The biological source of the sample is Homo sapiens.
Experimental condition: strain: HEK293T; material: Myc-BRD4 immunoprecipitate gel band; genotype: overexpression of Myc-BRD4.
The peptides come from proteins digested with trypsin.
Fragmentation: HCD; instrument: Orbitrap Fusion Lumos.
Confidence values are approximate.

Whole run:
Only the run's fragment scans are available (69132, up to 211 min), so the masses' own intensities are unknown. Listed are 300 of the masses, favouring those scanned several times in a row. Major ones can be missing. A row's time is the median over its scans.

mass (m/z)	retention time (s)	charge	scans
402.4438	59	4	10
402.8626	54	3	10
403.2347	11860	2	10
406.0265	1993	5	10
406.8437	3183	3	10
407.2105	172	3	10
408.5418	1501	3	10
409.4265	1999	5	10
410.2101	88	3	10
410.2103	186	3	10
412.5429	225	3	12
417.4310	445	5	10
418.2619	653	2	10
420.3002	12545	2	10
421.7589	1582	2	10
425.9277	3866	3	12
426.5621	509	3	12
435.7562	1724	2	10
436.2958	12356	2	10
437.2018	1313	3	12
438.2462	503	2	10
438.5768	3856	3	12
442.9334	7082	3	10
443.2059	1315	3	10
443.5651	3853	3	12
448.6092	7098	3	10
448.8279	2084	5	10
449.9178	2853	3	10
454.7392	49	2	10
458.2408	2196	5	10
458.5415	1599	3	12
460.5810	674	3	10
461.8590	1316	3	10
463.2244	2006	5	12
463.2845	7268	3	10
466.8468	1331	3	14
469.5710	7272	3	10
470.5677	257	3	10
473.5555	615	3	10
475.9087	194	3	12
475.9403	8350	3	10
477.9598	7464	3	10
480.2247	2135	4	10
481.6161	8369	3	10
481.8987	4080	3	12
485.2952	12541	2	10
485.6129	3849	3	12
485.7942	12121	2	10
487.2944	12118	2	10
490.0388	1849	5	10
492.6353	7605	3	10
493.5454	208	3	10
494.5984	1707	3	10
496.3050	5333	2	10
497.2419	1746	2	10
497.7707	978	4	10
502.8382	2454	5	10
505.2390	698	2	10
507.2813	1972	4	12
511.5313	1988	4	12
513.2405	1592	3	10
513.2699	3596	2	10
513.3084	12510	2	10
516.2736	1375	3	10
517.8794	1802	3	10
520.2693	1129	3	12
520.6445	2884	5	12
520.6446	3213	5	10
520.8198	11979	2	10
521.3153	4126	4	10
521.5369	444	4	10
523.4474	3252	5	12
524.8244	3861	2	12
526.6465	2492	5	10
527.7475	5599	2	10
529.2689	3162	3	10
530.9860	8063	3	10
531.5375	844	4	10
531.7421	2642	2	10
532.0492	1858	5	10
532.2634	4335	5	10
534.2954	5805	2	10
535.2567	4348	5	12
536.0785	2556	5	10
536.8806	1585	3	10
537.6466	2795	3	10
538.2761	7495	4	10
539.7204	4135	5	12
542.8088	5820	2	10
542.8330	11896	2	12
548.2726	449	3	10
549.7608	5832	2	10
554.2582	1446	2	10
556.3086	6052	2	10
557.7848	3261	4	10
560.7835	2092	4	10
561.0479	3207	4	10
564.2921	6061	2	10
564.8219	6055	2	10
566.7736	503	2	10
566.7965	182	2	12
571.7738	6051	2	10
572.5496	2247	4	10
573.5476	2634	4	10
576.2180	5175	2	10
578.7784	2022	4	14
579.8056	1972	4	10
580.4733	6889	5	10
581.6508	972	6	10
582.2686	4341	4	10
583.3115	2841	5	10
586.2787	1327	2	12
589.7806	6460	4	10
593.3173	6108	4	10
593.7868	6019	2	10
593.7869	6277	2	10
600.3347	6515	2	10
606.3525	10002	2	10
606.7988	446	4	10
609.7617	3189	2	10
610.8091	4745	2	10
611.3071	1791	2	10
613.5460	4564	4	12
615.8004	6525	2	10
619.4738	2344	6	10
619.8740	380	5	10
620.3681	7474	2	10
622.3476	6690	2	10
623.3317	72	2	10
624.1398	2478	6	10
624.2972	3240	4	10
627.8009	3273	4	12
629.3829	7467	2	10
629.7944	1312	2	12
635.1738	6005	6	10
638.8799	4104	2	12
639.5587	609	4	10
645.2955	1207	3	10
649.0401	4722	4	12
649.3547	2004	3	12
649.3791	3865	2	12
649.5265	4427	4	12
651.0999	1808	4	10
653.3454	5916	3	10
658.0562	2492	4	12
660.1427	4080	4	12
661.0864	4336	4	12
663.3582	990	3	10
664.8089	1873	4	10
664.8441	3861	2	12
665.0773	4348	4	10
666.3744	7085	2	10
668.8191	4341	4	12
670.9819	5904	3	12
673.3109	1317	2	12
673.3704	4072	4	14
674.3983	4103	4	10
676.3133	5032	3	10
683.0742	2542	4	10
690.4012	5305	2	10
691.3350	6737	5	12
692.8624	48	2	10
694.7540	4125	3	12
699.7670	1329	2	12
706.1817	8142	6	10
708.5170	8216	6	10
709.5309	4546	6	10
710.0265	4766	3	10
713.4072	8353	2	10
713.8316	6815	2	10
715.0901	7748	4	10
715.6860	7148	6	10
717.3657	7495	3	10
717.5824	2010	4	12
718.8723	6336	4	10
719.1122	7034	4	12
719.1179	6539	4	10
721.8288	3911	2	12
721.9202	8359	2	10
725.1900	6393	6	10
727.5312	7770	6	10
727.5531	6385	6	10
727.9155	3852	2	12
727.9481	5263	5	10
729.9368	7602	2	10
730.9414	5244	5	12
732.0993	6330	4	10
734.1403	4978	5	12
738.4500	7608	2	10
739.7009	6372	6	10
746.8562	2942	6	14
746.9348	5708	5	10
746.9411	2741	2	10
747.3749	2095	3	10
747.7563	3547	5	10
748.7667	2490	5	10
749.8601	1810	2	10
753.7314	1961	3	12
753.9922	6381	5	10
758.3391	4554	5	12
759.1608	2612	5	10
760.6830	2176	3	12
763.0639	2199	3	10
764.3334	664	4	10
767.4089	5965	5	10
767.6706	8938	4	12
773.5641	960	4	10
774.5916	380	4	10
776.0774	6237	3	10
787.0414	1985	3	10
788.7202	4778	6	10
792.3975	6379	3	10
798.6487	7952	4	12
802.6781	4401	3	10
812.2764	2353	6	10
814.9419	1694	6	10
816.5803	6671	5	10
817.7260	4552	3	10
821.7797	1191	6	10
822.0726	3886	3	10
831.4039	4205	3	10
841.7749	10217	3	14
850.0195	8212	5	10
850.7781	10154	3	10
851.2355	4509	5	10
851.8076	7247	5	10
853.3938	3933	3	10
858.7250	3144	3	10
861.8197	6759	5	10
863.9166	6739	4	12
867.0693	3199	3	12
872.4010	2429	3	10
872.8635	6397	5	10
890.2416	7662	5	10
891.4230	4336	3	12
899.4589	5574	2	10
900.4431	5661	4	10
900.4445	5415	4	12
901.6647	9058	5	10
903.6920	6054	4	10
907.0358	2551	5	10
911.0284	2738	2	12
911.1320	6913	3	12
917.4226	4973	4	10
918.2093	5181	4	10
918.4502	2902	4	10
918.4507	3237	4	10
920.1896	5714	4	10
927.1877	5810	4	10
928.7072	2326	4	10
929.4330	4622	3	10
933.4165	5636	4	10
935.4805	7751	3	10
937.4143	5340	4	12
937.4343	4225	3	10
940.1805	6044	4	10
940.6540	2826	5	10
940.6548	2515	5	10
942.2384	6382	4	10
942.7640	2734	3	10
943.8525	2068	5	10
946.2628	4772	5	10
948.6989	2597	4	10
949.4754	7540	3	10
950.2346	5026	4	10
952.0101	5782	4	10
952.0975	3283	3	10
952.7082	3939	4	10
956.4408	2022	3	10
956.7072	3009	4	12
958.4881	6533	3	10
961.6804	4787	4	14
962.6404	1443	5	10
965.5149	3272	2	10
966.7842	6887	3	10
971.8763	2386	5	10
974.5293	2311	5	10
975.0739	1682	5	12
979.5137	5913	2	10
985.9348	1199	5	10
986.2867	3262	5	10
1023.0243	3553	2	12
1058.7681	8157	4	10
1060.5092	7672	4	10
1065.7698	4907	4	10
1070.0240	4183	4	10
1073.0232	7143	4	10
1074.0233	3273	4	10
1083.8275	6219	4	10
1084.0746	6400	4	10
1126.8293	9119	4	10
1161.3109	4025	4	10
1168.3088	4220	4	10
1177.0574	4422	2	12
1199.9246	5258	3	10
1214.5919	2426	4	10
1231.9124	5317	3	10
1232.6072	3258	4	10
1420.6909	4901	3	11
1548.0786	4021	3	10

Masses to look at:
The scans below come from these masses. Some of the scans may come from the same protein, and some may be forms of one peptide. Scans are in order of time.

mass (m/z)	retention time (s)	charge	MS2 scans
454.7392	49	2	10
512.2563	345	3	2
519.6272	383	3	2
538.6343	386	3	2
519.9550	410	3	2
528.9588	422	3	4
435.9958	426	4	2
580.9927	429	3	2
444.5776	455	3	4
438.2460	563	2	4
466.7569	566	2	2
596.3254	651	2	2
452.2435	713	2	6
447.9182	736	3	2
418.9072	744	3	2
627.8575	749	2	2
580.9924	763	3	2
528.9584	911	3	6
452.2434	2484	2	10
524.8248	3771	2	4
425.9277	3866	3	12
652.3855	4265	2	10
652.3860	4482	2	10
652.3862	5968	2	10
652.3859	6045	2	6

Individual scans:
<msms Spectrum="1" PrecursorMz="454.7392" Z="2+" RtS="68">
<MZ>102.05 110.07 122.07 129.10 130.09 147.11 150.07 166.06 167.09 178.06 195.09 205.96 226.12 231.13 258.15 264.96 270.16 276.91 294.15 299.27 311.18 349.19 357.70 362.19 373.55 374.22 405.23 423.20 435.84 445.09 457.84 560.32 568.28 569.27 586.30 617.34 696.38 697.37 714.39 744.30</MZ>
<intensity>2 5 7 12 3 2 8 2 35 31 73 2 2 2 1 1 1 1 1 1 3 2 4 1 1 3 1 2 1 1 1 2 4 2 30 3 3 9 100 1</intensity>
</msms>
Potential peptides:
1) GHPGREQK [95%]
Source protein: Bromodomain-containing protein 4 (BRD4, O60885)
Labelled peaks:
immonium E	102.05
immonium H	110.07
y1-H2O	129.10
y1-NH3	130.09
y1	147.11
a2	167.09
b2	195.09
y2-NH3	258.15
PGR internal	311.18
y6-NH3^2	349.19
y6^2	357.70
y4	560.32
PGREQ internal	568.28
y5	617.34
y6-H2O	696.38
y6-NH3	697.37
y6	714.39

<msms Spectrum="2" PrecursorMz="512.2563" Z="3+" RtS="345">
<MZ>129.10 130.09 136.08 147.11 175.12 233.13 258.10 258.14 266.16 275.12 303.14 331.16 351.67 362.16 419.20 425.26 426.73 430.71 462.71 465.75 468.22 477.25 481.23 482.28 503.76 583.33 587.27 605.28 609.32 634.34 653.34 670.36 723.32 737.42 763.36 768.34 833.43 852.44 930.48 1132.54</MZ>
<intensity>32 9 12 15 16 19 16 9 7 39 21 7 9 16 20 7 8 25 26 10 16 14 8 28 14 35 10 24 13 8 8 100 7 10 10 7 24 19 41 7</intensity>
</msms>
Potential peptides:
1) HHKSDPYSTGHLR [99%]
Source protein: Bromodomain-containing protein 4 (BRD4, O60885)
Labelled peaks:
immonium Y	136.08
y1	175.12
HK internal	266.16
b2	275.12
b5^2	303.14
KSD internal	331.16
b6^2	351.67
y3	425.26
y8^2	465.75
HKSD internal	468.22
y4	482.28
y5	583.33
b5-H2O	587.27
b5	605.28
y6-NH3	653.34
y6	670.36
y7	833.43
y8	930.48
y10	1132.54

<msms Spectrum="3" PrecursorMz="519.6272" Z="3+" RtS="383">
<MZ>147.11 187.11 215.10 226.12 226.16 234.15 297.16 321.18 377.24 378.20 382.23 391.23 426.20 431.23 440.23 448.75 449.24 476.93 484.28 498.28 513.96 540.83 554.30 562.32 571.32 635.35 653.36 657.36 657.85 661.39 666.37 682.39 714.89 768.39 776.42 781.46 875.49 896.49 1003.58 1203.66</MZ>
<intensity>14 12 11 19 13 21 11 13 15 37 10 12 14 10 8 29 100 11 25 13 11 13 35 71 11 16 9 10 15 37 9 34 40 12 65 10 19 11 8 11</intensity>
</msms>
Potential peptides:
1) KPQAEKVDVIAGSSK [99%]
Source protein: Bromodomain-containing protein 4 (BRD4, O60885)
Labelled peaks:
y1	147.11
VD-CO internal	187.11
VD internal	215.10
PQ internal	226.12
b2	226.16
y2	234.15
PQA internal	297.16
y3	321.18
y4	378.20
b7-H2O^2	382.23
b7^2	391.23
PQAE internal	426.20
y5-H2O	431.23
b8-NH3^2	440.23
b8^2	448.75
y5	449.24
y14^3	476.93
b9^2	498.28
prec-NH3^3	513.96
b5	554.30
y6	562.32
b13-H2O^2	653.36
y13-H2O^2	657.36
y13-NH3^2	657.85
y7	661.39
y13^2	666.37
b6	682.39
y14^2	714.89
y8	776.42
b7	781.46
y9	875.49
b8	896.49
y10	1003.58
y12	1203.66

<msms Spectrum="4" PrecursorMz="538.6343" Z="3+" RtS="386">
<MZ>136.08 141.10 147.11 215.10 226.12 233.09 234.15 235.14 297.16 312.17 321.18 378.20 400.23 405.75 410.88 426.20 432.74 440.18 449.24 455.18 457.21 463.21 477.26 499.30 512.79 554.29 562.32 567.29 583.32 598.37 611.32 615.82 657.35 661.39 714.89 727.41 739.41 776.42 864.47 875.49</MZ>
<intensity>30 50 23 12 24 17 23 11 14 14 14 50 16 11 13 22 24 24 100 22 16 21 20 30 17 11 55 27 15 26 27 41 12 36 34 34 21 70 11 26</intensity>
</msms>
Against scan 3, the neutral mass is about 57.02 Da heavier. Recurring here: that scan's y3, y4, y5, y6, y7, y8, y9 and y14^2. Shifted by that mass, divided by the ion's charge: scan 3's b5 to 611.32, b6 to 739.41, b8^2 to 477.26.
Potential peptides:
1) (cam)-KPQAEKVDVIAGSSK [60%]
2) K(cam)PQAEKVDVIAGSSK [25%]
Localization is not certain.
Source protein: Bromodomain-containing protein 4 (BRD4, O60885)
Labelled peaks (top candidate):
y1	147.11
VD internal	215.10
PQ internal	226.12
y2	234.15
b5-H2O^2	297.16
y3	321.18
y4	378.20
PQAE internal	426.20
y5	449.24
b8^2	477.26
PQAEK internal	554.29
y6	562.32
a5	583.32
b5	611.32
y13-H2O^2	657.35
y7	661.39
y14^2	714.89
b6	739.41
y8	776.42
y9	875.49

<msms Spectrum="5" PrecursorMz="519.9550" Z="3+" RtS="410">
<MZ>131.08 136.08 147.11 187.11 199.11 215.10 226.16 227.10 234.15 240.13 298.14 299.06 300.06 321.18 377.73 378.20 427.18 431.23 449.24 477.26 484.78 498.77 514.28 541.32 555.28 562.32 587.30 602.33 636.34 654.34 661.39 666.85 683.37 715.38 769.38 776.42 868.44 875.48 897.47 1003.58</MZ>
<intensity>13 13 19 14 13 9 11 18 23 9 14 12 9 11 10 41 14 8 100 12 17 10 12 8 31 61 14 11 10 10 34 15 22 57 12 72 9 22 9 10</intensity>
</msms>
Relative to scan 3, this peptide measures about 0.98 Da heavier. Shared peaks include scan 3's y3, y4, y5, y6, y7, y8, y9 and y10. Moved by the same mass, divided by the ion's charge: that scan's b5 to 555.28, b6 to 683.37, b8 to 897.47, b9^2 to 498.77, y13^2 to 666.85.
Potential peptides:
1) KPQ(deam)AEKVDVIAGSSK [98%]
Source protein: Bromodomain-containing protein 4 (BRD4, O60885)
Labelled peaks:
y1	147.11
VD-CO internal	187.11
PQ(deam)-CO internal	199.11
VD internal	215.10
b2	226.16
PQ(deam) internal	227.10
y2	234.15
PQ(deam)A internal	298.14
y3	321.18
y4	378.20
PQ(deam)AE internal	427.18
y5-H2O	431.23
y5	449.24
y14^3	477.26
b9^2	498.77
prec-NH3^3	514.28
b5	555.28
y6	562.32
y12^2	602.33
b13-NH3^2	654.34
y7	661.39
y13^2	666.85
b6	683.37
y14^2	715.38
y8	776.42
y9	875.48
b8	897.47
y10	1003.58

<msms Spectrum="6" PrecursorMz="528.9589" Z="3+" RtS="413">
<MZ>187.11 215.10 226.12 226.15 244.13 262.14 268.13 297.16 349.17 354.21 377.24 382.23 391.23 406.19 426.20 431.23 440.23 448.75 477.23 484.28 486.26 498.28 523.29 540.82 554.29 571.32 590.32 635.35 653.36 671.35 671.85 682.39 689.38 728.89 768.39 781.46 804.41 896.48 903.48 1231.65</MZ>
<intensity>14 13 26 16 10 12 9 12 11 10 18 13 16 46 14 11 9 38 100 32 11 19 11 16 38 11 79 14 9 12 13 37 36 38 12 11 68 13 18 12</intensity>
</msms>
Against scan 3, the neutral mass is about 28.00 Da heavier. The peaks in common include scan 3's b2, b5, b6, b7, b7^2, b8, b8^2 and b9^2. Moved by the same mass: scan 3's y2 to 262.14, y3 to 349.17, y4 to 406.19, y5 to 477.23, y6 to 590.32.
Potential peptides:
1) KPQAEKVDVIAGSS(fo)K [85%]
Source protein: Bromodomain-containing protein 4 (BRD4, O60885)
Labelled peaks:
VD-CO internal	187.11
VD internal	215.10
PQ internal	226.12
b2	226.15
y2-H2O	244.13
y2	262.14
PQA internal	297.16
y3	349.17
b3	354.21
b7-H2O^2	382.23
b7^2	391.23
y4	406.19
PQAE internal	426.20
b8-NH3^2	440.23
b8^2	448.75
y5	477.23
y14^3	486.26
b9^2	498.28
prec-NH3^3	523.29
b5	554.29
y6	590.32
b13-H2O^2	653.36
y13-H2O^2	671.35
y13-NH3^2	671.85
b6	682.39
y7	689.38
y14^2	728.89
b7	781.46
y8	804.41
b8	896.48
y9	903.48
y12	1231.65

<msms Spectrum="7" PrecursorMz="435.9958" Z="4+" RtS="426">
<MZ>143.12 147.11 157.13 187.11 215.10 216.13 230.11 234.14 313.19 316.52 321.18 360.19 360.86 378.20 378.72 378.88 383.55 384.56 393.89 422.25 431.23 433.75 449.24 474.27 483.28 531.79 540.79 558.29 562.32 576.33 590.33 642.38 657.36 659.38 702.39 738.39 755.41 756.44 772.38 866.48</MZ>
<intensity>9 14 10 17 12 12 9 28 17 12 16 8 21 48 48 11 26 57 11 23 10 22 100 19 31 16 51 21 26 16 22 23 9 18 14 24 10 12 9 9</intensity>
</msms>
Against scan 3, this peptide measures about 184.09 Da heavier. Shared peaks include scan 3's y1, y2, y3, y4, y5 and y6. Moved by the same mass, divided by the ion's charge: scan 3's b5 to 738.39 (b6 here), b6 to 866.48 (b7 here), b7^2 to 483.28 (b8^2 here), b8^2 to 540.79 (b9^2 here), b9^2 to 590.33 (b10^2 here).
Potential peptides:
1) (fo)-RKPQAEKVDVIAGSSK [75%]
2) RK(fo)PQAEKVDVIAGSSK [10%]
Localization is not certain.
Source protein: Bromodomain-containing protein 4 (BRD4, O60885)
Labelled peaks (top candidate):
y1	147.11
VD-CO internal	187.11
VD internal	215.10
y2-H2O	216.13
y2	234.14
y3	321.18
y4-H2O	360.19
b9^3	360.86
y4	378.20
b10^3	393.89
y5-H2O	431.23
b7^2	433.75
y5	449.24
b8^2	483.28
b9-H2O^2	531.79
b9^2	540.79
y6	562.32
b10^2	590.33
y13-H2O^2	657.36
b13-NH3^2	702.39
b6	738.39
b7	866.48

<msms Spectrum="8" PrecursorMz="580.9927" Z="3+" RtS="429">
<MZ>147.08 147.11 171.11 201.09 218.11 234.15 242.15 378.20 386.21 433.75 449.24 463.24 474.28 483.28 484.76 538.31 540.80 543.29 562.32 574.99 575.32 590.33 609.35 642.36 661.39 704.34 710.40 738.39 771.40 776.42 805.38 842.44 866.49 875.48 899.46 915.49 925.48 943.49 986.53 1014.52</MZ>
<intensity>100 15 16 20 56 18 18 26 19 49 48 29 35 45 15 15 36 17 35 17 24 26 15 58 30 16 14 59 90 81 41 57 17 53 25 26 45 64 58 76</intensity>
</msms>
Against scan 3, the neutral mass is about 184.10 Da heavier. Recurring here: that scan's y1, y2, y4, y5, y6, y7, y8 and y9. Shifted by that mass, divided by the ion's charge: scan 3's b5 to 738.39 (b6 here), b6 to 866.49 (b7 here), b7^2 to 483.28 (b8^2 here), b8^2 to 540.80 (b9^2 here), b9^2 to 590.33 (b10^2 here).
Potential peptides:
1) RK(fo)PQAEKVDVIAGSSK [55%]
2) (fo)-RKPQAEKVDVIAGSSK [25%]
Localization is not certain.
Source protein: Bromodomain-containing protein 4 (BRD4, O60885), if the peptide is right
Labelled peaks (top candidate):
y1	147.11
AE internal	201.09
y2	234.15
IAG internal	242.15
y4	378.20
b7^2	433.75
y5	449.24
b8-H2O^2	474.28
b8^2	483.28
b4	538.31
b9^2	540.80
y6	562.32
prec-H2O^3	574.99
prec-NH3^3	575.32
b10^2	590.33
b5	609.35
y7	661.39
a6	710.40
b6	738.39
y8	776.42
b7	866.49
y9	875.48

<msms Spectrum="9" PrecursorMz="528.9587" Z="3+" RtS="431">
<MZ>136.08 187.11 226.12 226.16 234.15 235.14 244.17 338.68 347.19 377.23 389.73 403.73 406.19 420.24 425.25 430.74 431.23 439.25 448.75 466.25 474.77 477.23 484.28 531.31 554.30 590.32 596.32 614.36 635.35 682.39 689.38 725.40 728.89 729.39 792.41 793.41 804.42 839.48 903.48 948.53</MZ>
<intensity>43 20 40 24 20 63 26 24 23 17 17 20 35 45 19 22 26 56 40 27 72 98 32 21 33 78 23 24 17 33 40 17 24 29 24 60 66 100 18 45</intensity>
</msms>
The same precursor as scan 6 and at about the same time. A modification may sit on another residue here, which would move the fragments between the two sites. The peaks in common include that scan's b8^2, y4, y5, y6, y7, y8, y9 and y14^2.
Potential peptides:
1) KPQAEKVDVIAGS(fo)SK [80%]
2) KPQAEKVDVIAGSS(fo)K [5%]
Localization is not certain.
Source protein: Bromodomain-containing protein 4 (BRD4, O60885)
Labelled peaks (top candidate):
b2	226.16
y2	234.15
y4	406.19
b4	425.25
b8^2	448.75
y5	477.23
b5	554.30
y6	590.32
b6	682.39
y7	689.38
y14^2	728.89
y14^2+i	729.39
y8	804.42
y9	903.48

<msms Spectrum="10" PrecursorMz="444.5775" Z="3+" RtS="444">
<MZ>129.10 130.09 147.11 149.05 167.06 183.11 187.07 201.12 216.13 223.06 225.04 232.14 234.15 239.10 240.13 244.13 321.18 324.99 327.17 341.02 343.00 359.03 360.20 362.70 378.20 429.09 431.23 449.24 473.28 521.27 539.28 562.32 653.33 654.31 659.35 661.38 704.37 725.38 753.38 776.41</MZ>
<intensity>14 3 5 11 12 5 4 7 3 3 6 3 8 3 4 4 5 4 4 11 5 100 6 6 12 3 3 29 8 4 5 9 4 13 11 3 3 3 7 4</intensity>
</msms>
Compared with scan 3, this peptide measures about 225.15 Da lighter. The peaks in common include that scan's y1, y2, y3, y4, y5, y6, y7 and y8.
Potential peptides:
1) QAEKVDVIAGSSK [99%]
Source protein: Bromodomain-containing protein 4 (BRD4, O60885)
Labelled peaks:
y1-H2O	129.10
y1-NH3	130.09
y1	147.11
y2-H2O	216.13
y2	234.15
y3	321.18
b6-H2O^2	327.17
y4	378.20
y5-H2O	431.23
y5	449.24
b5-NH3	539.28
y6	562.32
b6-H2O	653.33
b6-NH3	654.31
y7	661.38
b7-NH3	753.38
y8	776.41

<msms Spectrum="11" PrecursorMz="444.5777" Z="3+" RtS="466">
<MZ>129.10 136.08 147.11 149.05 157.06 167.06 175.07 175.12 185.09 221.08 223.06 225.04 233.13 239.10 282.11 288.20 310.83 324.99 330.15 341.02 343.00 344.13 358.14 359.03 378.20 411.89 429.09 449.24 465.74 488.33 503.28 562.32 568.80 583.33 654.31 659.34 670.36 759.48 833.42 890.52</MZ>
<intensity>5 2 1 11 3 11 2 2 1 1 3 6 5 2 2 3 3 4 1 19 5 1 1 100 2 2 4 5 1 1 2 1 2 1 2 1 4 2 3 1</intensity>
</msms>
Same precursor as scan 10 and at about the same time. Recurring here: scan 10's y1, y4, y5 and y6.
Potential peptides:
1) QAEKVDVIAGSSK [85%]
Source protein: Bromodomain-containing protein 4 (BRD4, O60885)
Labelled peaks:
y1-H2O	129.10
y1	147.11
y4	378.20
y5	449.24
y6	562.32
b6-NH3	654.31

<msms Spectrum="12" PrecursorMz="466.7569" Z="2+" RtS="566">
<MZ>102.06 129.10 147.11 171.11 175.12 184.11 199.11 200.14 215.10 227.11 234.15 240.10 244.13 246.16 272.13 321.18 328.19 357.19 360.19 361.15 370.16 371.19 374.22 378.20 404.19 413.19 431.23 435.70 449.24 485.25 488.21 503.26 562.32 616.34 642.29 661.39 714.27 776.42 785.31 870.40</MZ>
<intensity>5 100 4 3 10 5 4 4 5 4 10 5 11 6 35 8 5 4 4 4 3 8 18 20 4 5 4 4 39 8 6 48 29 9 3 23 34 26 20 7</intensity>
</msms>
Compared with scan 10, this peptide measures about 399.21 Da lighter. Shared peaks include scan 10's y1, y2, y3, y4, y5, y6, y7 and y8.
Potential peptides:
1) (cam)-VDVIAGSSK [85%]
Source protein: Bromodomain-containing protein 4 (BRD4, O60885)
Labelled peaks:
a1	129.10
y1	147.11
DV internal	215.10
y2	234.15
a2	244.13
b2	272.13
y3	321.18
DVI internal	328.19
y4-H2O	360.19
b3	371.19
y4	378.20
y5-H2O	431.23
y5	449.24
y6	562.32
y7	661.39
y8	776.42

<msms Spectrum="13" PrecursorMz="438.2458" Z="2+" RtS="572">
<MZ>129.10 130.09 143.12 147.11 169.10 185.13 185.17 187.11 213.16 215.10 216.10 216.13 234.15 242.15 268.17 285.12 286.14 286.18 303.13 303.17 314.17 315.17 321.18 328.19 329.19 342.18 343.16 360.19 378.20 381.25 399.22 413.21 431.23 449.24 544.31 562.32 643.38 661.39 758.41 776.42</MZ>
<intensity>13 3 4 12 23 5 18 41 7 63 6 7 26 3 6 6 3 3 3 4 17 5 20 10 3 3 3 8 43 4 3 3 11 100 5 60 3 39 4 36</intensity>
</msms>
Against scan 12, this peptide measures about 57.02 Da lighter. Recurring here: scan 12's y1, y2, y3, y4, y5, y6, y7 and y8. Moved by the same mass: that scan's b2 to 215.10, b3 to 314.17.
Potential peptides:
1) VDVIAGSSK [99%]
Source protein: Bromodomain-containing protein 4 (BRD4, O60885)
Labelled peaks:
y1-H2O	129.10
y1-NH3	130.09
y1	147.11
IA internal	185.13
VI-CO internal	185.17
a2	187.11
VI internal	213.16
b2	215.10
b2+i	216.10
y2-H2O	216.13
y2	234.15
IAG internal	242.15
a3	286.18
AGSS internal	303.13
y3-H2O	303.17
b3	314.17
y3	321.18
DVI internal	328.19
IAGS internal	329.19
y4-H2O	360.19
y4	378.20
DVIA internal	399.22
y5-H2O	431.23
y5	449.24
y6-H2O	544.31
y6	562.32
y7-H2O	643.38
y7	661.39
y8-H2O	758.41
y8	776.42

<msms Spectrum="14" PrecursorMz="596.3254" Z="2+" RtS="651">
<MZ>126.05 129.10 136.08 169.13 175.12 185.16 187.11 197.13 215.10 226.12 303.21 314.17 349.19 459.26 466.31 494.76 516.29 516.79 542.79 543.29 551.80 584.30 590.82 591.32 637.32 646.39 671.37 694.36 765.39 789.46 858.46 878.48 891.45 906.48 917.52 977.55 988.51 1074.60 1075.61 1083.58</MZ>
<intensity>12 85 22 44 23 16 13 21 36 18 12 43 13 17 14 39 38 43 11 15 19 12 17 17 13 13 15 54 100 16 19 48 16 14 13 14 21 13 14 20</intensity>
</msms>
Potential peptides: unassigned

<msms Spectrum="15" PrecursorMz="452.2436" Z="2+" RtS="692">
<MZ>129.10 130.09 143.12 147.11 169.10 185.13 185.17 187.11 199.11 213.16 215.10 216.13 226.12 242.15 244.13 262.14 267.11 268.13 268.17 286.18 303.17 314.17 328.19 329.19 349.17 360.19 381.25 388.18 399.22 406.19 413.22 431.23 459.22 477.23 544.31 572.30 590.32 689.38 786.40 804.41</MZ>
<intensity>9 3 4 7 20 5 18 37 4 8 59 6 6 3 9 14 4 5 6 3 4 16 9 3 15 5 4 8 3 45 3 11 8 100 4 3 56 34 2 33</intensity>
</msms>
Compared with scan 13, this peptide measures about 28.00 Da heavier. Shared peaks include scan 13's b2, b3 and y1. Moved by the same mass: scan 13's y2 to 262.14, y3 to 349.17, y4 to 406.19, y5 to 477.23, y6 to 590.32.
Potential peptides:
1) VDVIAGSS(fo)K [85%]
2) VDVIAGS(fo)SK [5%]
Localization is not certain.
Source protein: Bromodomain-containing protein 4 (BRD4, O60885)
Labelled peaks (top candidate):
y1-H2O	129.10
y1-NH3	130.09
y1	147.11
IA internal	185.13
VI-CO internal	185.17
a2	187.11
VI internal	213.16
b2	215.10
IAG internal	242.15
y2-H2O	244.13
y2	262.14
a3	286.18
b3	314.17
DVI internal	328.19
y3	349.17
y4-H2O	388.18
DVIA internal	399.22
y4	406.19
y5-H2O	459.22
y5	477.23
y6-H2O	572.30
y6	590.32
y7	689.38
y8-H2O	786.40
y8	804.41

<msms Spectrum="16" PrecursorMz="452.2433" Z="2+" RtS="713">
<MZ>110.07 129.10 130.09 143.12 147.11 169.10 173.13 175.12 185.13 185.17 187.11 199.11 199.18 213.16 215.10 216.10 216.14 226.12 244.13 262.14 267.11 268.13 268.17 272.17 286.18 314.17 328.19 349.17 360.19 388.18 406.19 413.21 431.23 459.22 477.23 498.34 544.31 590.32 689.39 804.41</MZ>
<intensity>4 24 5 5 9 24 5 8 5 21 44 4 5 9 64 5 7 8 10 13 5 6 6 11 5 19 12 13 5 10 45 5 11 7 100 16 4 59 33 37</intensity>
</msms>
The same precursor as scan 15 and at about the same time. Recurring here: that scan's y1, y2, y3, y4, y5, y6, y7 and y8.
Potential peptides:
1) VDVIAGSS(fo)K [85%]
Source protein: Bromodomain-containing protein 4 (BRD4, O60885)
Labelled peaks:
y1-H2O	129.10
y1-NH3	130.09
y1	147.11
IA internal	185.13
VI-CO internal	185.17
a2	187.11
VI internal	213.16
b2	215.10
y2-H2O	244.13
y2	262.14
a3	286.18
b3	314.17
DVI internal	328.19
y3	349.17
y4-H2O	388.18
y4	406.19
y5-H2O	459.22
y5	477.23
y6	590.32
y7	689.39
y8	804.41

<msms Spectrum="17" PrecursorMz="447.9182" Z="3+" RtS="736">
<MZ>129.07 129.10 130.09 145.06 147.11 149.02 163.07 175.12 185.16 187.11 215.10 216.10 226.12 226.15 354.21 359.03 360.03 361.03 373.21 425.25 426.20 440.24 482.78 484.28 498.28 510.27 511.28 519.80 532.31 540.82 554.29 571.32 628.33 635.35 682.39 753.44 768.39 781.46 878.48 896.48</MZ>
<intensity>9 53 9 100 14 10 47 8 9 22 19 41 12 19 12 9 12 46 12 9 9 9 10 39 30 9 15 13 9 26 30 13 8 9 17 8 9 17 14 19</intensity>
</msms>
Relative to scan 3, this peptide measures about 215.13 Da lighter. The peaks in common include scan 3's b2, b5, b6, b7, b8 and b9^2. Shifted by that mass: scan 3's y4 to 163.07 (y2 here).
Potential peptides:
1) KPQAEKVDVIAGS [99%]
Source protein: Bromodomain-containing protein 4 (BRD4, O60885)
Labelled peaks:
AG internal	129.07
y2-H2O	145.06
y2	163.07
VD-CO internal	187.11
VD internal	215.10
y3-H2O	216.10
PQ internal	226.12
b2	226.15
b3	354.21
b4	425.25
PQAE internal	426.20
b8-NH3^2	440.24
b9^2	498.28
b5	554.29
b6	682.39
b7	781.46
b8-H2O	878.48
b8	896.48

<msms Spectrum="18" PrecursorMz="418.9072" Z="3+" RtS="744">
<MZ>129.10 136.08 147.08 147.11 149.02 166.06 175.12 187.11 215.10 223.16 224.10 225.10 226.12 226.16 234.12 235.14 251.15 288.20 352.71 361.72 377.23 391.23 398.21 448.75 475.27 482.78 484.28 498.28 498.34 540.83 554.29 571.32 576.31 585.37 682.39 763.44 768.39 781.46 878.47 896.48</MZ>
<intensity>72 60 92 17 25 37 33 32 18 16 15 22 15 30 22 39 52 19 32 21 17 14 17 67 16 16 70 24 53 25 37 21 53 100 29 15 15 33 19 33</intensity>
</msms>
Relative to scan 17, this peptide measures about 87.03 Da lighter. Shared peaks include that scan's b2, b5, b6, b7, b8 and b9^2.
Potential peptides:
1) KPQAEKVDVIAG [99%]
Source protein: Bromodomain-containing protein 4 (BRD4, O60885)
Labelled peaks:
y2	147.08
b2	226.16
b7^2	391.23
b8^2	448.75
b9^2	498.28
b5	554.29
b6	682.39
b7-H2O	763.44
b7	781.46
b8-H2O	878.47
b8	896.48

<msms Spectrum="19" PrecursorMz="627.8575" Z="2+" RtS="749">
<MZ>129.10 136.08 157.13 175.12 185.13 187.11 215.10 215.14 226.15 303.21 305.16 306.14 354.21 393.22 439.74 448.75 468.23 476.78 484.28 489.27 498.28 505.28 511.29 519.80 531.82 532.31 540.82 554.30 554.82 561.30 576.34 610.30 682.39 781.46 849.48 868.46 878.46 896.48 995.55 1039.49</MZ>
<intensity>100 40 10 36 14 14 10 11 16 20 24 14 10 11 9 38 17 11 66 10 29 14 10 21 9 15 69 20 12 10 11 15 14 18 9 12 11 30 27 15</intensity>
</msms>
Same neutral mass as scan 18, in a different charge state and at about the same time. The peaks in common include that scan's b2, b5, b6, b7, b8, b8^2 and b9^2.
Potential peptides:
1) KPQAEKVDVIAG [99%]
Source protein: Bromodomain-containing protein 4 (BRD4, O60885)
Labelled peaks:
b2	226.15
b3	354.21
b8-H2O^2	439.74
b8^2	448.75
b9-H2O^2	489.27
b9^2	498.28
b5	554.30
b10^2	554.82
b6	682.39
b7	781.46
b8-H2O	878.46
b8	896.48
b9	995.55

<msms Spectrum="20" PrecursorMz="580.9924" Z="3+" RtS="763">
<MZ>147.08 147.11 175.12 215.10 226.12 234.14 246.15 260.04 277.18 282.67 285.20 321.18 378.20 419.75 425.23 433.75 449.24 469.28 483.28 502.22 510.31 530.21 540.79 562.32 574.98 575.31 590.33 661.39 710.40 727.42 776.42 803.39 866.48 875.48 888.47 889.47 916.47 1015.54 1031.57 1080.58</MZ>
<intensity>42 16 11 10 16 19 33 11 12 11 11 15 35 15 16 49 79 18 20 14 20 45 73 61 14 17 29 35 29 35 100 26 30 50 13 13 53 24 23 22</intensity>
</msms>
Relative to scan 3, this peptide measures about 184.10 Da heavier. Recurring here: that scan's y2, y3, y4, y5, y6, y7, y8 and y9. Moved by the same mass, divided by the ion's charge: scan 3's b6 to 866.48 (b7 here), b7^2 to 483.28 (b8^2 here), b8 to 1080.58 (b9 here), b8^2 to 540.79 (b9^2 here), b9^2 to 590.33 (b10^2 here).
Potential peptides:
1) RKPQAEK(fo)VDVIAGSSK [90%]
Source protein: Bromodomain-containing protein 4 (BRD4, O60885)
Labelled peaks:
y1	147.11
VD internal	215.10
PQ internal	226.12
y2	234.14
b5-NH3^2	282.67
b2	285.20
y3	321.18
y4	378.20
b7-NH3^2	425.23
b7^2	433.75
y5	449.24
b8^2	483.28
b4	510.31
b9^2	540.79
y6	562.32
prec-H2O^3	574.98
b10^2	590.33
y7	661.39
b6	710.40
y8	776.42
b7	866.48
y9	875.48
y10	1031.57
b9	1080.58

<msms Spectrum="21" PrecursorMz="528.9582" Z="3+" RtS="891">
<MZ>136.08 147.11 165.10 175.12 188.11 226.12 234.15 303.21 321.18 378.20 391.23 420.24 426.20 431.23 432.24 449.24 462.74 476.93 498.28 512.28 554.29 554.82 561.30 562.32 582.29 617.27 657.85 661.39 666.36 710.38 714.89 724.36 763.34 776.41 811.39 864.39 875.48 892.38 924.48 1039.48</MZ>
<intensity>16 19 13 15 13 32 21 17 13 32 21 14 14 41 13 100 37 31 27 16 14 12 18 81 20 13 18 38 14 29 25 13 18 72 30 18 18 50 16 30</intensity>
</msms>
Compared with scan 3, the neutral mass is about 27.99 Da heavier. The peaks in common include scan 3's y5, y6, y7, y8, y9, y13^2, y14^2 and y14^3. Moved by the same mass, divided by the ion's charge: that scan's b5 to 582.29, b6 to 710.38, b8 to 924.48, b8^2 to 462.74, b9^2 to 512.28.
Potential peptides:
1) (fo)-KPQAEKVDVIAGSSK [85%]
Source protein: Bromodomain-containing protein 4 (BRD4, O60885)
Labelled peaks:
y1	147.11
PQ internal	226.12
y2	234.15
y3	321.18
y4	378.20
PQAE internal	426.20
y5-H2O	431.23
y5	449.24
b8^2	462.74
y14^3	476.93
b9^2	512.28
a5	554.29
y6	562.32
b5	582.29
y13-NH3^2	657.85
y7	661.39
y13^2	666.36
b6	710.38
y14^2	714.89
y8	776.41
y9	875.48
b8	924.48

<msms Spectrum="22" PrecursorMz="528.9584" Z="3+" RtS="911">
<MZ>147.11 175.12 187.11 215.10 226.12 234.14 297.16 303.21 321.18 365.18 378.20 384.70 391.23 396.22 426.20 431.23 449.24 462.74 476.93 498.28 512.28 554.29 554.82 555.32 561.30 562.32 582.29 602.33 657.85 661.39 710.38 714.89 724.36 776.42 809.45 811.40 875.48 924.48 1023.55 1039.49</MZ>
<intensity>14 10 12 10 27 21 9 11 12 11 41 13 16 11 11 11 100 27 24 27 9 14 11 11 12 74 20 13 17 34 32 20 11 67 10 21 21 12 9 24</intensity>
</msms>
Same precursor as scan 21 and at about the same time. The peaks in common include scan 21's y4, y5, y6, y7, y8, y9, y14^2 and y14^3.
Potential peptides:
1) (fo)-KPQAEKVDVIAGSSK [85%]
2) K(fo)PQAEKVDVIAGSSK [5%]
Localization is not certain.
Source protein: Bromodomain-containing protein 4 (BRD4, O60885)
Labelled peaks (top candidate):
y1	147.11
VD-CO internal	187.11
VD internal	215.10
PQ internal	226.12
y2	234.14
PQA internal	297.16
y3	321.18
b3-NH3	365.18
y4	378.20
b7-H2O^2	396.22
PQAE internal	426.20
y5-H2O	431.23
y5	449.24
b8^2	462.74
y14^3	476.93
b9^2	512.28
a5	554.29
y6	562.32
b5	582.29
y12^2	602.33
y13-NH3^2	657.85
y7	661.39
b6	710.38
y14^2	714.89
y8	776.42
b7	809.45
y9	875.48
b8	924.48
b9	1023.55

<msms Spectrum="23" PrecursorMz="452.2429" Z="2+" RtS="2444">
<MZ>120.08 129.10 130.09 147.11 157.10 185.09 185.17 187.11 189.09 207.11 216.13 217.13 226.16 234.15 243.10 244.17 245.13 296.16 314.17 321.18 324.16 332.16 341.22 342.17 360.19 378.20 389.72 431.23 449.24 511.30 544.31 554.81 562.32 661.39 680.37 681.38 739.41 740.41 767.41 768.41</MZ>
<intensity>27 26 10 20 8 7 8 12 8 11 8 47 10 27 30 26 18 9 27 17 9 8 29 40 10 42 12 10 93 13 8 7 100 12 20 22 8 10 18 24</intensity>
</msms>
Relative to scan 13, the neutral mass is about 27.99 Da heavier. Recurring here: scan 13's y1, y2, y3, y4, y5, y6 and y7. Moved by the same mass: scan 13's b2 to 243.10, b3 to 342.17.
Potential peptides:
1) (fo)-VDVIAGSSK [90%]
Source protein: Bromodomain-containing protein 4 (BRD4, O60885)
Labelled peaks:
y1-H2O	129.10
y1-NH3	130.09
y1	147.11
y2-H2O	216.13
y2	234.15
b2	243.10
a3	314.17
y3	321.18
b3-H2O	324.16
VIAG internal	341.22
b3	342.17
y4-H2O	360.19
y4	378.20
y5-H2O	431.23
y5	449.24
y6-H2O	544.31
y6	562.32
y7	661.39

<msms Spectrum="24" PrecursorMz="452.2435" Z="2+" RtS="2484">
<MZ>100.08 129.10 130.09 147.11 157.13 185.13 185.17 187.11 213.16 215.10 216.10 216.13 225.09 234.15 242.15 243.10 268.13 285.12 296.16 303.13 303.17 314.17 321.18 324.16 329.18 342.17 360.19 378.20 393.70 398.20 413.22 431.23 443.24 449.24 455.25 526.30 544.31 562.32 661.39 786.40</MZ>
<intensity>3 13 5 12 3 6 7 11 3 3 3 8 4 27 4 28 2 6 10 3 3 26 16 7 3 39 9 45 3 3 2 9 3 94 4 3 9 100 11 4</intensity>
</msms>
The same precursor as scan 23. The peaks in common include that scan's b3, y1, y2, y3, y4, y5, y6 and y7.
Potential peptides:
1) (fo)-VDVIAGSSK [85%]
Source protein: Bromodomain-containing protein 4 (BRD4, O60885)
Labelled peaks:
a1	100.08
y1-H2O	129.10
y1-NH3	130.09
y1	147.11
IA-CO internal	157.13
IA internal	185.13
VI-CO internal	185.17
VI internal	213.16
a2	215.10
AGS internal	216.10
y2-H2O	216.13
b2-H2O	225.09
y2	234.15
IAG internal	242.15
b2	243.10
AGSS internal	303.13
y3-H2O	303.17
a3	314.17
y3	321.18
b3-H2O	324.16
IAGS internal	329.18
b3	342.17
y4-H2O	360.19
y4	378.20
y5-H2O	431.23
prec-H2O^2	443.24
y5	449.24
b4	455.25
y6-H2O	544.31
y6	562.32
y7	661.39

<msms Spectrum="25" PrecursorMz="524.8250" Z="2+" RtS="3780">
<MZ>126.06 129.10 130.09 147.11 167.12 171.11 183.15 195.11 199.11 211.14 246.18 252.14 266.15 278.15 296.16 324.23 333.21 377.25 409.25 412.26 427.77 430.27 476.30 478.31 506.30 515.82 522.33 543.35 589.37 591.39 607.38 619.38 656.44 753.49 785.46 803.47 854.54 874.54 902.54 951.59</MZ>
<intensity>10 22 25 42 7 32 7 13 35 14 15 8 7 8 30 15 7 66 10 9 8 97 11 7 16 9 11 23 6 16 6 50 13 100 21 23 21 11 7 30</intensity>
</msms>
Potential peptides:
1) PPTPLLPSVK [99%]
Source protein: Bromodomain-containing protein 4 (BRD4, O60885)
Labelled peaks:
y1-H2O	129.10
y1-NH3	130.09
y1	147.11
a2	167.12
PT-CO internal	171.11
PL-CO internal	183.15
b2	195.11
PT internal	199.11
PL internal	211.14
y2	246.18
b3-H2O	278.15
b3	296.16
PLL internal	324.23
y3	333.21
y7^2	377.25
PTPL internal	409.25
y4-H2O	412.26
y8^2	427.77
y4	430.27
y9^2	476.30
a5	478.31
b5	506.30
prec-H2O^2	515.82
PTPLL internal	522.33
y5	543.35
a6	591.39
PLLPSV internal	607.38
b6	619.38
y6	656.44
y7	753.49
b8-H2O	785.46
b8	803.47
y8	854.54
a9	874.54
b9	902.54
y9	951.59

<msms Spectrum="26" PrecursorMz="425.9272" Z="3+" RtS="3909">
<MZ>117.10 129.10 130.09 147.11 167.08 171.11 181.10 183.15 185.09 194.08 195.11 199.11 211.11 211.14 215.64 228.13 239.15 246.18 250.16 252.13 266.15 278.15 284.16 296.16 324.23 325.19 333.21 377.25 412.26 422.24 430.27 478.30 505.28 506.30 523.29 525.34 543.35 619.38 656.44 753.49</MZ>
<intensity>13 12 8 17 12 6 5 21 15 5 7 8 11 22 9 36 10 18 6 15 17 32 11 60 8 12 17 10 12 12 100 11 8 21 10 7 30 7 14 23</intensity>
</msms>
Against scan 25, this peptide measures about 227.12 Da heavier. Recurring here: that scan's y1, y2, y3, y4, y5, y6, y7 and y7^2. Moved by the same mass: that scan's b2 to 422.24 (b4 here), b3 to 523.29 (b5 here).
Potential peptides:
1) VQPPTPLLPSVK [99%]
Source protein: Bromodomain-containing protein 4 (BRD4, O60885)
Labelled peaks:
y1-H2O	129.10
y1-NH3	130.09
y1	147.11
PS-H2O internal	167.08
PT-CO internal	171.11
PT-H2O internal	181.10
PL-CO internal	183.15
PS internal	185.09
PP internal	195.11
PT internal	199.11
b2-NH3	211.11
PL internal	211.14
y4^2	215.64
b2	228.13
y2	246.18
PSV-H2O internal	266.15
PPT-H2O internal	278.15
PSV internal	284.16
PPT internal	296.16
PLL internal	324.23
b3	325.19
y3	333.21
y7^2	377.25
y4-H2O	412.26
b4	422.24
y4	430.27
b5-H2O	505.28
PPTPL internal	506.30
b5	523.29
y5-H2O	525.34
y5	543.35
PPTPLL internal	619.38
y6	656.44
y7	753.49

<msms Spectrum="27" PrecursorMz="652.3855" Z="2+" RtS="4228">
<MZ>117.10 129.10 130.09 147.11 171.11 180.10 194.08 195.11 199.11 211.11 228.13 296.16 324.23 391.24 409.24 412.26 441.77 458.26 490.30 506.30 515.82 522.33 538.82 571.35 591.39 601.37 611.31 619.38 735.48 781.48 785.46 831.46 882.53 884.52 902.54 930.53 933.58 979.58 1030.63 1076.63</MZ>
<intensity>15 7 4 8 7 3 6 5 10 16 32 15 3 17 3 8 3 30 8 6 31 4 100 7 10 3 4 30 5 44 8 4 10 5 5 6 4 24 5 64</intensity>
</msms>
Relative to scan 26, the neutral mass is about 28.00 Da heavier. Recurring here: scan 26's b2 and y1. Moved by the same mass, divided by the ion's charge: scan 26's y4 to 458.26, y5 to 571.35, y7 to 781.48, y7^2 to 391.24.
Potential peptides:
1) VQPPTPLLPS(fo)VK [85%]
Source protein: Bromodomain-containing protein 4 (BRD4, O60885)
Labelled peaks:
y1-H2O	129.10
y1-NH3	130.09
y1	147.11
PT-CO internal	171.11
PP internal	195.11
PT internal	199.11
b2-NH3	211.11
b2	228.13
PPT internal	296.16
PLL internal	324.23
y7^2	391.24
PTPL internal	409.24
y8^2	441.77
y4	458.26
y9^2	490.30
PPTPL internal	506.30
PTPLL internal	522.33
y10^2	538.82
y5	571.35
PPTPLL internal	619.38
y7	781.48
y8	882.53
y9	979.58
y10	1076.63

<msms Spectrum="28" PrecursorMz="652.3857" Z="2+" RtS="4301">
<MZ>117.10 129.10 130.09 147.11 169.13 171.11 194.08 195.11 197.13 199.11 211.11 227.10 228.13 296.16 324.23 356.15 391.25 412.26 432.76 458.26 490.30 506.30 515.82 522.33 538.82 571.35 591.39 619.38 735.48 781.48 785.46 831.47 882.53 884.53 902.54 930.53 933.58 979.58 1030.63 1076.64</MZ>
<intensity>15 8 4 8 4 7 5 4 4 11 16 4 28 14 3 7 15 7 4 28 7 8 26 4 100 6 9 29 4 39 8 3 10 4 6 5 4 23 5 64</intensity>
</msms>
Same precursor as scan 27. Shared peaks include that scan's y5, y7, y7^2, y8, y9, y9^2, y10 and y10^2.
Potential peptides:
1) VQPPTPLLPS(fo)VK [85%]
Source protein: Bromodomain-containing protein 4 (BRD4, O60885)
Labelled peaks:
y1-H2O	129.10
y1-NH3	130.09
y1	147.11
PT-CO internal	171.11
PP internal	195.11
PT internal	199.11
b2-NH3	211.11
b2	228.13
PPT internal	296.16
PLL internal	324.23
y7^2	391.25
y8-H2O^2	432.76
y4	458.26
y9^2	490.30
PPTPL internal	506.30
PTPLL internal	522.33
y10^2	538.82
y5	571.35
PPTPLL internal	619.38
y7	781.48
y8	882.53
y9	979.58
y10	1076.64

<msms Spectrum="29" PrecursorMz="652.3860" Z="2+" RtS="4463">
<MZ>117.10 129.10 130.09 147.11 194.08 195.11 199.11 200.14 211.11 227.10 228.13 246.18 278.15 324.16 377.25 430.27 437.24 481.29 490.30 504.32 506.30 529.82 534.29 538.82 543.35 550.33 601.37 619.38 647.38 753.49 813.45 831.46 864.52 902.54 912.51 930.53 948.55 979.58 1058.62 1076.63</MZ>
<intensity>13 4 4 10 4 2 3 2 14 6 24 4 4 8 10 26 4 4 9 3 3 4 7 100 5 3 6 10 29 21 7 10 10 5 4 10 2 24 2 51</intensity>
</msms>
Same precursor as scan 28, but 3 min later. A modification may sit on another residue here, which would move the fragments between the two sites. The peaks in common include that scan's b2, y1, y9, y9^2, y10 and y10^2.
Potential peptides:
1) VQPPT(fo)PLLPSVK [90%]
Source protein: Bromodomain-containing protein 4 (BRD4, O60885)
Labelled peaks:
y1-H2O	129.10
y1-NH3	130.09
y1	147.11
PP internal	195.11
PT(fo)-CO internal	199.11
a2	200.14
b2-NH3	211.11
PT(fo) internal	227.10
b2	228.13
y2	246.18
PPT(fo) internal	324.16
y7^2	377.25
y4	430.27
PT(fo)PL internal	437.24
y9-H2O^2	481.29
y9^2	490.30
y10-H2O^2	529.82
PPT(fo)PL internal	534.29
y10^2	538.82
y5	543.35
PT(fo)PLL internal	550.33
PPT(fo)PLL internal	647.38
y7	753.49
y8-H2O	864.52
y9	979.58
y10-H2O	1058.62
y10	1076.63

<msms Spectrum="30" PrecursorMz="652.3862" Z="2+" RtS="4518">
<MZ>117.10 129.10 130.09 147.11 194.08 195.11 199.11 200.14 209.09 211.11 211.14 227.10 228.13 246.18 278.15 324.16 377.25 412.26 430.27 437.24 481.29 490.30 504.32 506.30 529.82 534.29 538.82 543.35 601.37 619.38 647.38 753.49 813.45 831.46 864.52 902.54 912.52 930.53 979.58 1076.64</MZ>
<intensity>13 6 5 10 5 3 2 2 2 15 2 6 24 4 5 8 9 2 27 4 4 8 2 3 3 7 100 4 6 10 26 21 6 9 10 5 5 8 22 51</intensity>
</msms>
Same precursor as scan 29. Shared peaks include scan 29's y4, y5, y7, y7^2, y9, y9^2, y10 and y10^2.
Potential peptides:
1) VQPPT(fo)PLLPSVK [90%]
Source protein: Bromodomain-containing protein 4 (BRD4, O60885)
Labelled peaks:
y1-H2O	129.10
y1-NH3	130.09
y1	147.11
PP internal	195.11
PT(fo)-CO internal	199.11
a2	200.14
PT(fo)-H2O internal	209.09
b2-NH3	211.11
PL internal	211.14
PT(fo) internal	227.10
b2	228.13
y2	246.18
PPT(fo) internal	324.16
y7^2	377.25
y4-H2O	412.26
y4	430.27
PT(fo)PL internal	437.24
y9-H2O^2	481.29
y9^2	490.30
y10-H2O^2	529.82
PPT(fo)PL internal	534.29
y10^2	538.82
y5	543.35
PPT(fo)PLL internal	647.38
y7	753.49
y8-H2O	864.52
y9	979.58
y10	1076.64

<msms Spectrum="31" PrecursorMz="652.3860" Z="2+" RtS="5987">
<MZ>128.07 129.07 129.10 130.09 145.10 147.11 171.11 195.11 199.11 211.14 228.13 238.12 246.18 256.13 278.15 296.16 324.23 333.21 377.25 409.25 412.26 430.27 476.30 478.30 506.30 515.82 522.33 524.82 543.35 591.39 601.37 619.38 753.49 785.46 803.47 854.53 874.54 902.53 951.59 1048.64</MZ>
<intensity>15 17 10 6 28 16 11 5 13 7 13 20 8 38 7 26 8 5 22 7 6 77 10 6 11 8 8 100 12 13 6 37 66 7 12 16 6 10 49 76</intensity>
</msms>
Same precursor as scan 29, but 25 min later. A modification may sit on another residue here, which would move the fragments between the two sites. Shared peaks include scan 29's y1, y2, y4, y5, y7 and y7^2.
Potential peptides:
1) (fo)-VQPPTPLLPSVK [85%]
Source protein: Bromodomain-containing protein 4 (BRD4, O60885)
Labelled peaks:
b1	128.07
y1-H2O	129.10
y1-NH3	130.09
y1	147.11
PT-CO internal	171.11
PP internal	195.11
PT internal	199.11
PL internal	211.14
a2	228.13
b2-H2O	238.12
y2	246.18
b2	256.13
PPT-H2O internal	278.15
PPT internal	296.16
PLL internal	324.23
y3	333.21
y7^2	377.25
PTPL internal	409.25
y4-H2O	412.26
y4	430.27
y9^2	476.30
PPTPL internal	506.30
y10-H2O^2	515.82
PTPLL internal	522.33
y10^2	524.82
y5	543.35
PPTPLL internal	619.38
y7	753.49
y8	854.53
y9	951.59
y10	1048.64

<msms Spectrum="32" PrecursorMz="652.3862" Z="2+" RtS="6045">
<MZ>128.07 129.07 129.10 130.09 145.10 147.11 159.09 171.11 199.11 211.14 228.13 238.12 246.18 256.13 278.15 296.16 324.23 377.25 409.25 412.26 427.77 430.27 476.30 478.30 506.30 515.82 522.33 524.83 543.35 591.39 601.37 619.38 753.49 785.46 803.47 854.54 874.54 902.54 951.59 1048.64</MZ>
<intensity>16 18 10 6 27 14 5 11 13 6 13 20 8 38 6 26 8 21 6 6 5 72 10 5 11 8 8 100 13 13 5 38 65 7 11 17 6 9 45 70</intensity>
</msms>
The same precursor as scan 30, but 25 min later. A modification may sit on another residue here, which would move the fragments between the two sites. Recurring here: that scan's y1, y2, y4, y5, y7 and y7^2.
Potential peptides:
1) (fo)-VQPPTPLLPSVK [85%]
Source protein: Bromodomain-containing protein 4 (BRD4, O60885)
Labelled peaks:
b1	128.07
y1-H2O	129.10
y1-NH3	130.09
y1	147.11
PT-CO internal	171.11
PT internal	199.11
PL internal	211.14
a2	228.13
b2-H2O	238.12
y2	246.18
b2	256.13
PPT-H2O internal	278.15
PPT internal	296.16
PLL internal	324.23
y7^2	377.25
PTPL internal	409.25
y4-H2O	412.26
y8^2	427.77
y4	430.27
y9^2	476.30
PPTPL internal	506.30
y10-H2O^2	515.82
PTPLL internal	522.33
y10^2	524.83
y5	543.35
PPTPLL internal	619.38
y7	753.49
y8	854.54
y9	951.59
y10	1048.64

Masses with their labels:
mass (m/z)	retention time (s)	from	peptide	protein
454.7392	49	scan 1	GHPGREQK	BRD4
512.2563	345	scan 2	HHKSDPYSTGHLR	BRD4
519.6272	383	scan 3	KPQAEKVDVIAGSSK	BRD4
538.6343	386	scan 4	(cam)-KPQAEKVDVIAGSSK (site uncertain)	BRD4
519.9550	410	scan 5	KPQ(deam)AEKVDVIAGSSK	BRD4
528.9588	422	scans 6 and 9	KPQAEKVDVIAGSS(fo)K	BRD4
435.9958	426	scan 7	(fo)-RKPQAEKVDVIAGSSK (site uncertain)	BRD4
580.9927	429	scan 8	RK(fo)PQAEKVDVIAGSSK (uncertain)	BRD4, if the peptide is right
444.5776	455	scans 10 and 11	QAEKVDVIAGSSK	BRD4
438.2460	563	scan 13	VDVIAGSSK	BRD4
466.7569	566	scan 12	(cam)-VDVIAGSSK	BRD4
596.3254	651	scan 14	no label	-
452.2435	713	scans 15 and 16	VDVIAGSS(fo)K	BRD4
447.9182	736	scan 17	KPQAEKVDVIAGS	BRD4
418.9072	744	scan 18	KPQAEKVDVIAG	BRD4
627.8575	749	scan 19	KPQAEKVDVIAG	BRD4
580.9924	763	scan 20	RKPQAEK(fo)VDVIAGSSK	BRD4
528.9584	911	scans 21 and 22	(fo)-KPQAEKVDVIAGSSK	BRD4
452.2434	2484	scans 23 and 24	(fo)-VDVIAGSSK	BRD4
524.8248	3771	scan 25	PPTPLLPSVK	BRD4
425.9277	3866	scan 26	VQPPTPLLPSVK	BRD4
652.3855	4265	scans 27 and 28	VQPPTPLLPS(fo)VK	BRD4
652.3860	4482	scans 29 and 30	VQPPT(fo)PLLPSVK	BRD4
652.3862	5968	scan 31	(fo)-VQPPTPLLPSVK	BRD4
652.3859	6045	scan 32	(fo)-VQPPTPLLPSVK	BRD4

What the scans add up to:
- Scans 1, 2, 3, 4, 5, 6, 7, 9, 10, 11, 12, 13, 15, 16, 17, 18, 19, 20, 21, 22, 23, 24, 25, 26, 27, 28, 29, 30, 31 and 32: 10 peptides of Bromodomain-containing protein 4 (BRD4, O60885). These scans cover residues 679-694, 729-736, 938-949 and 1048-1060 of its 1362 residues. Scan 8 may belong here too.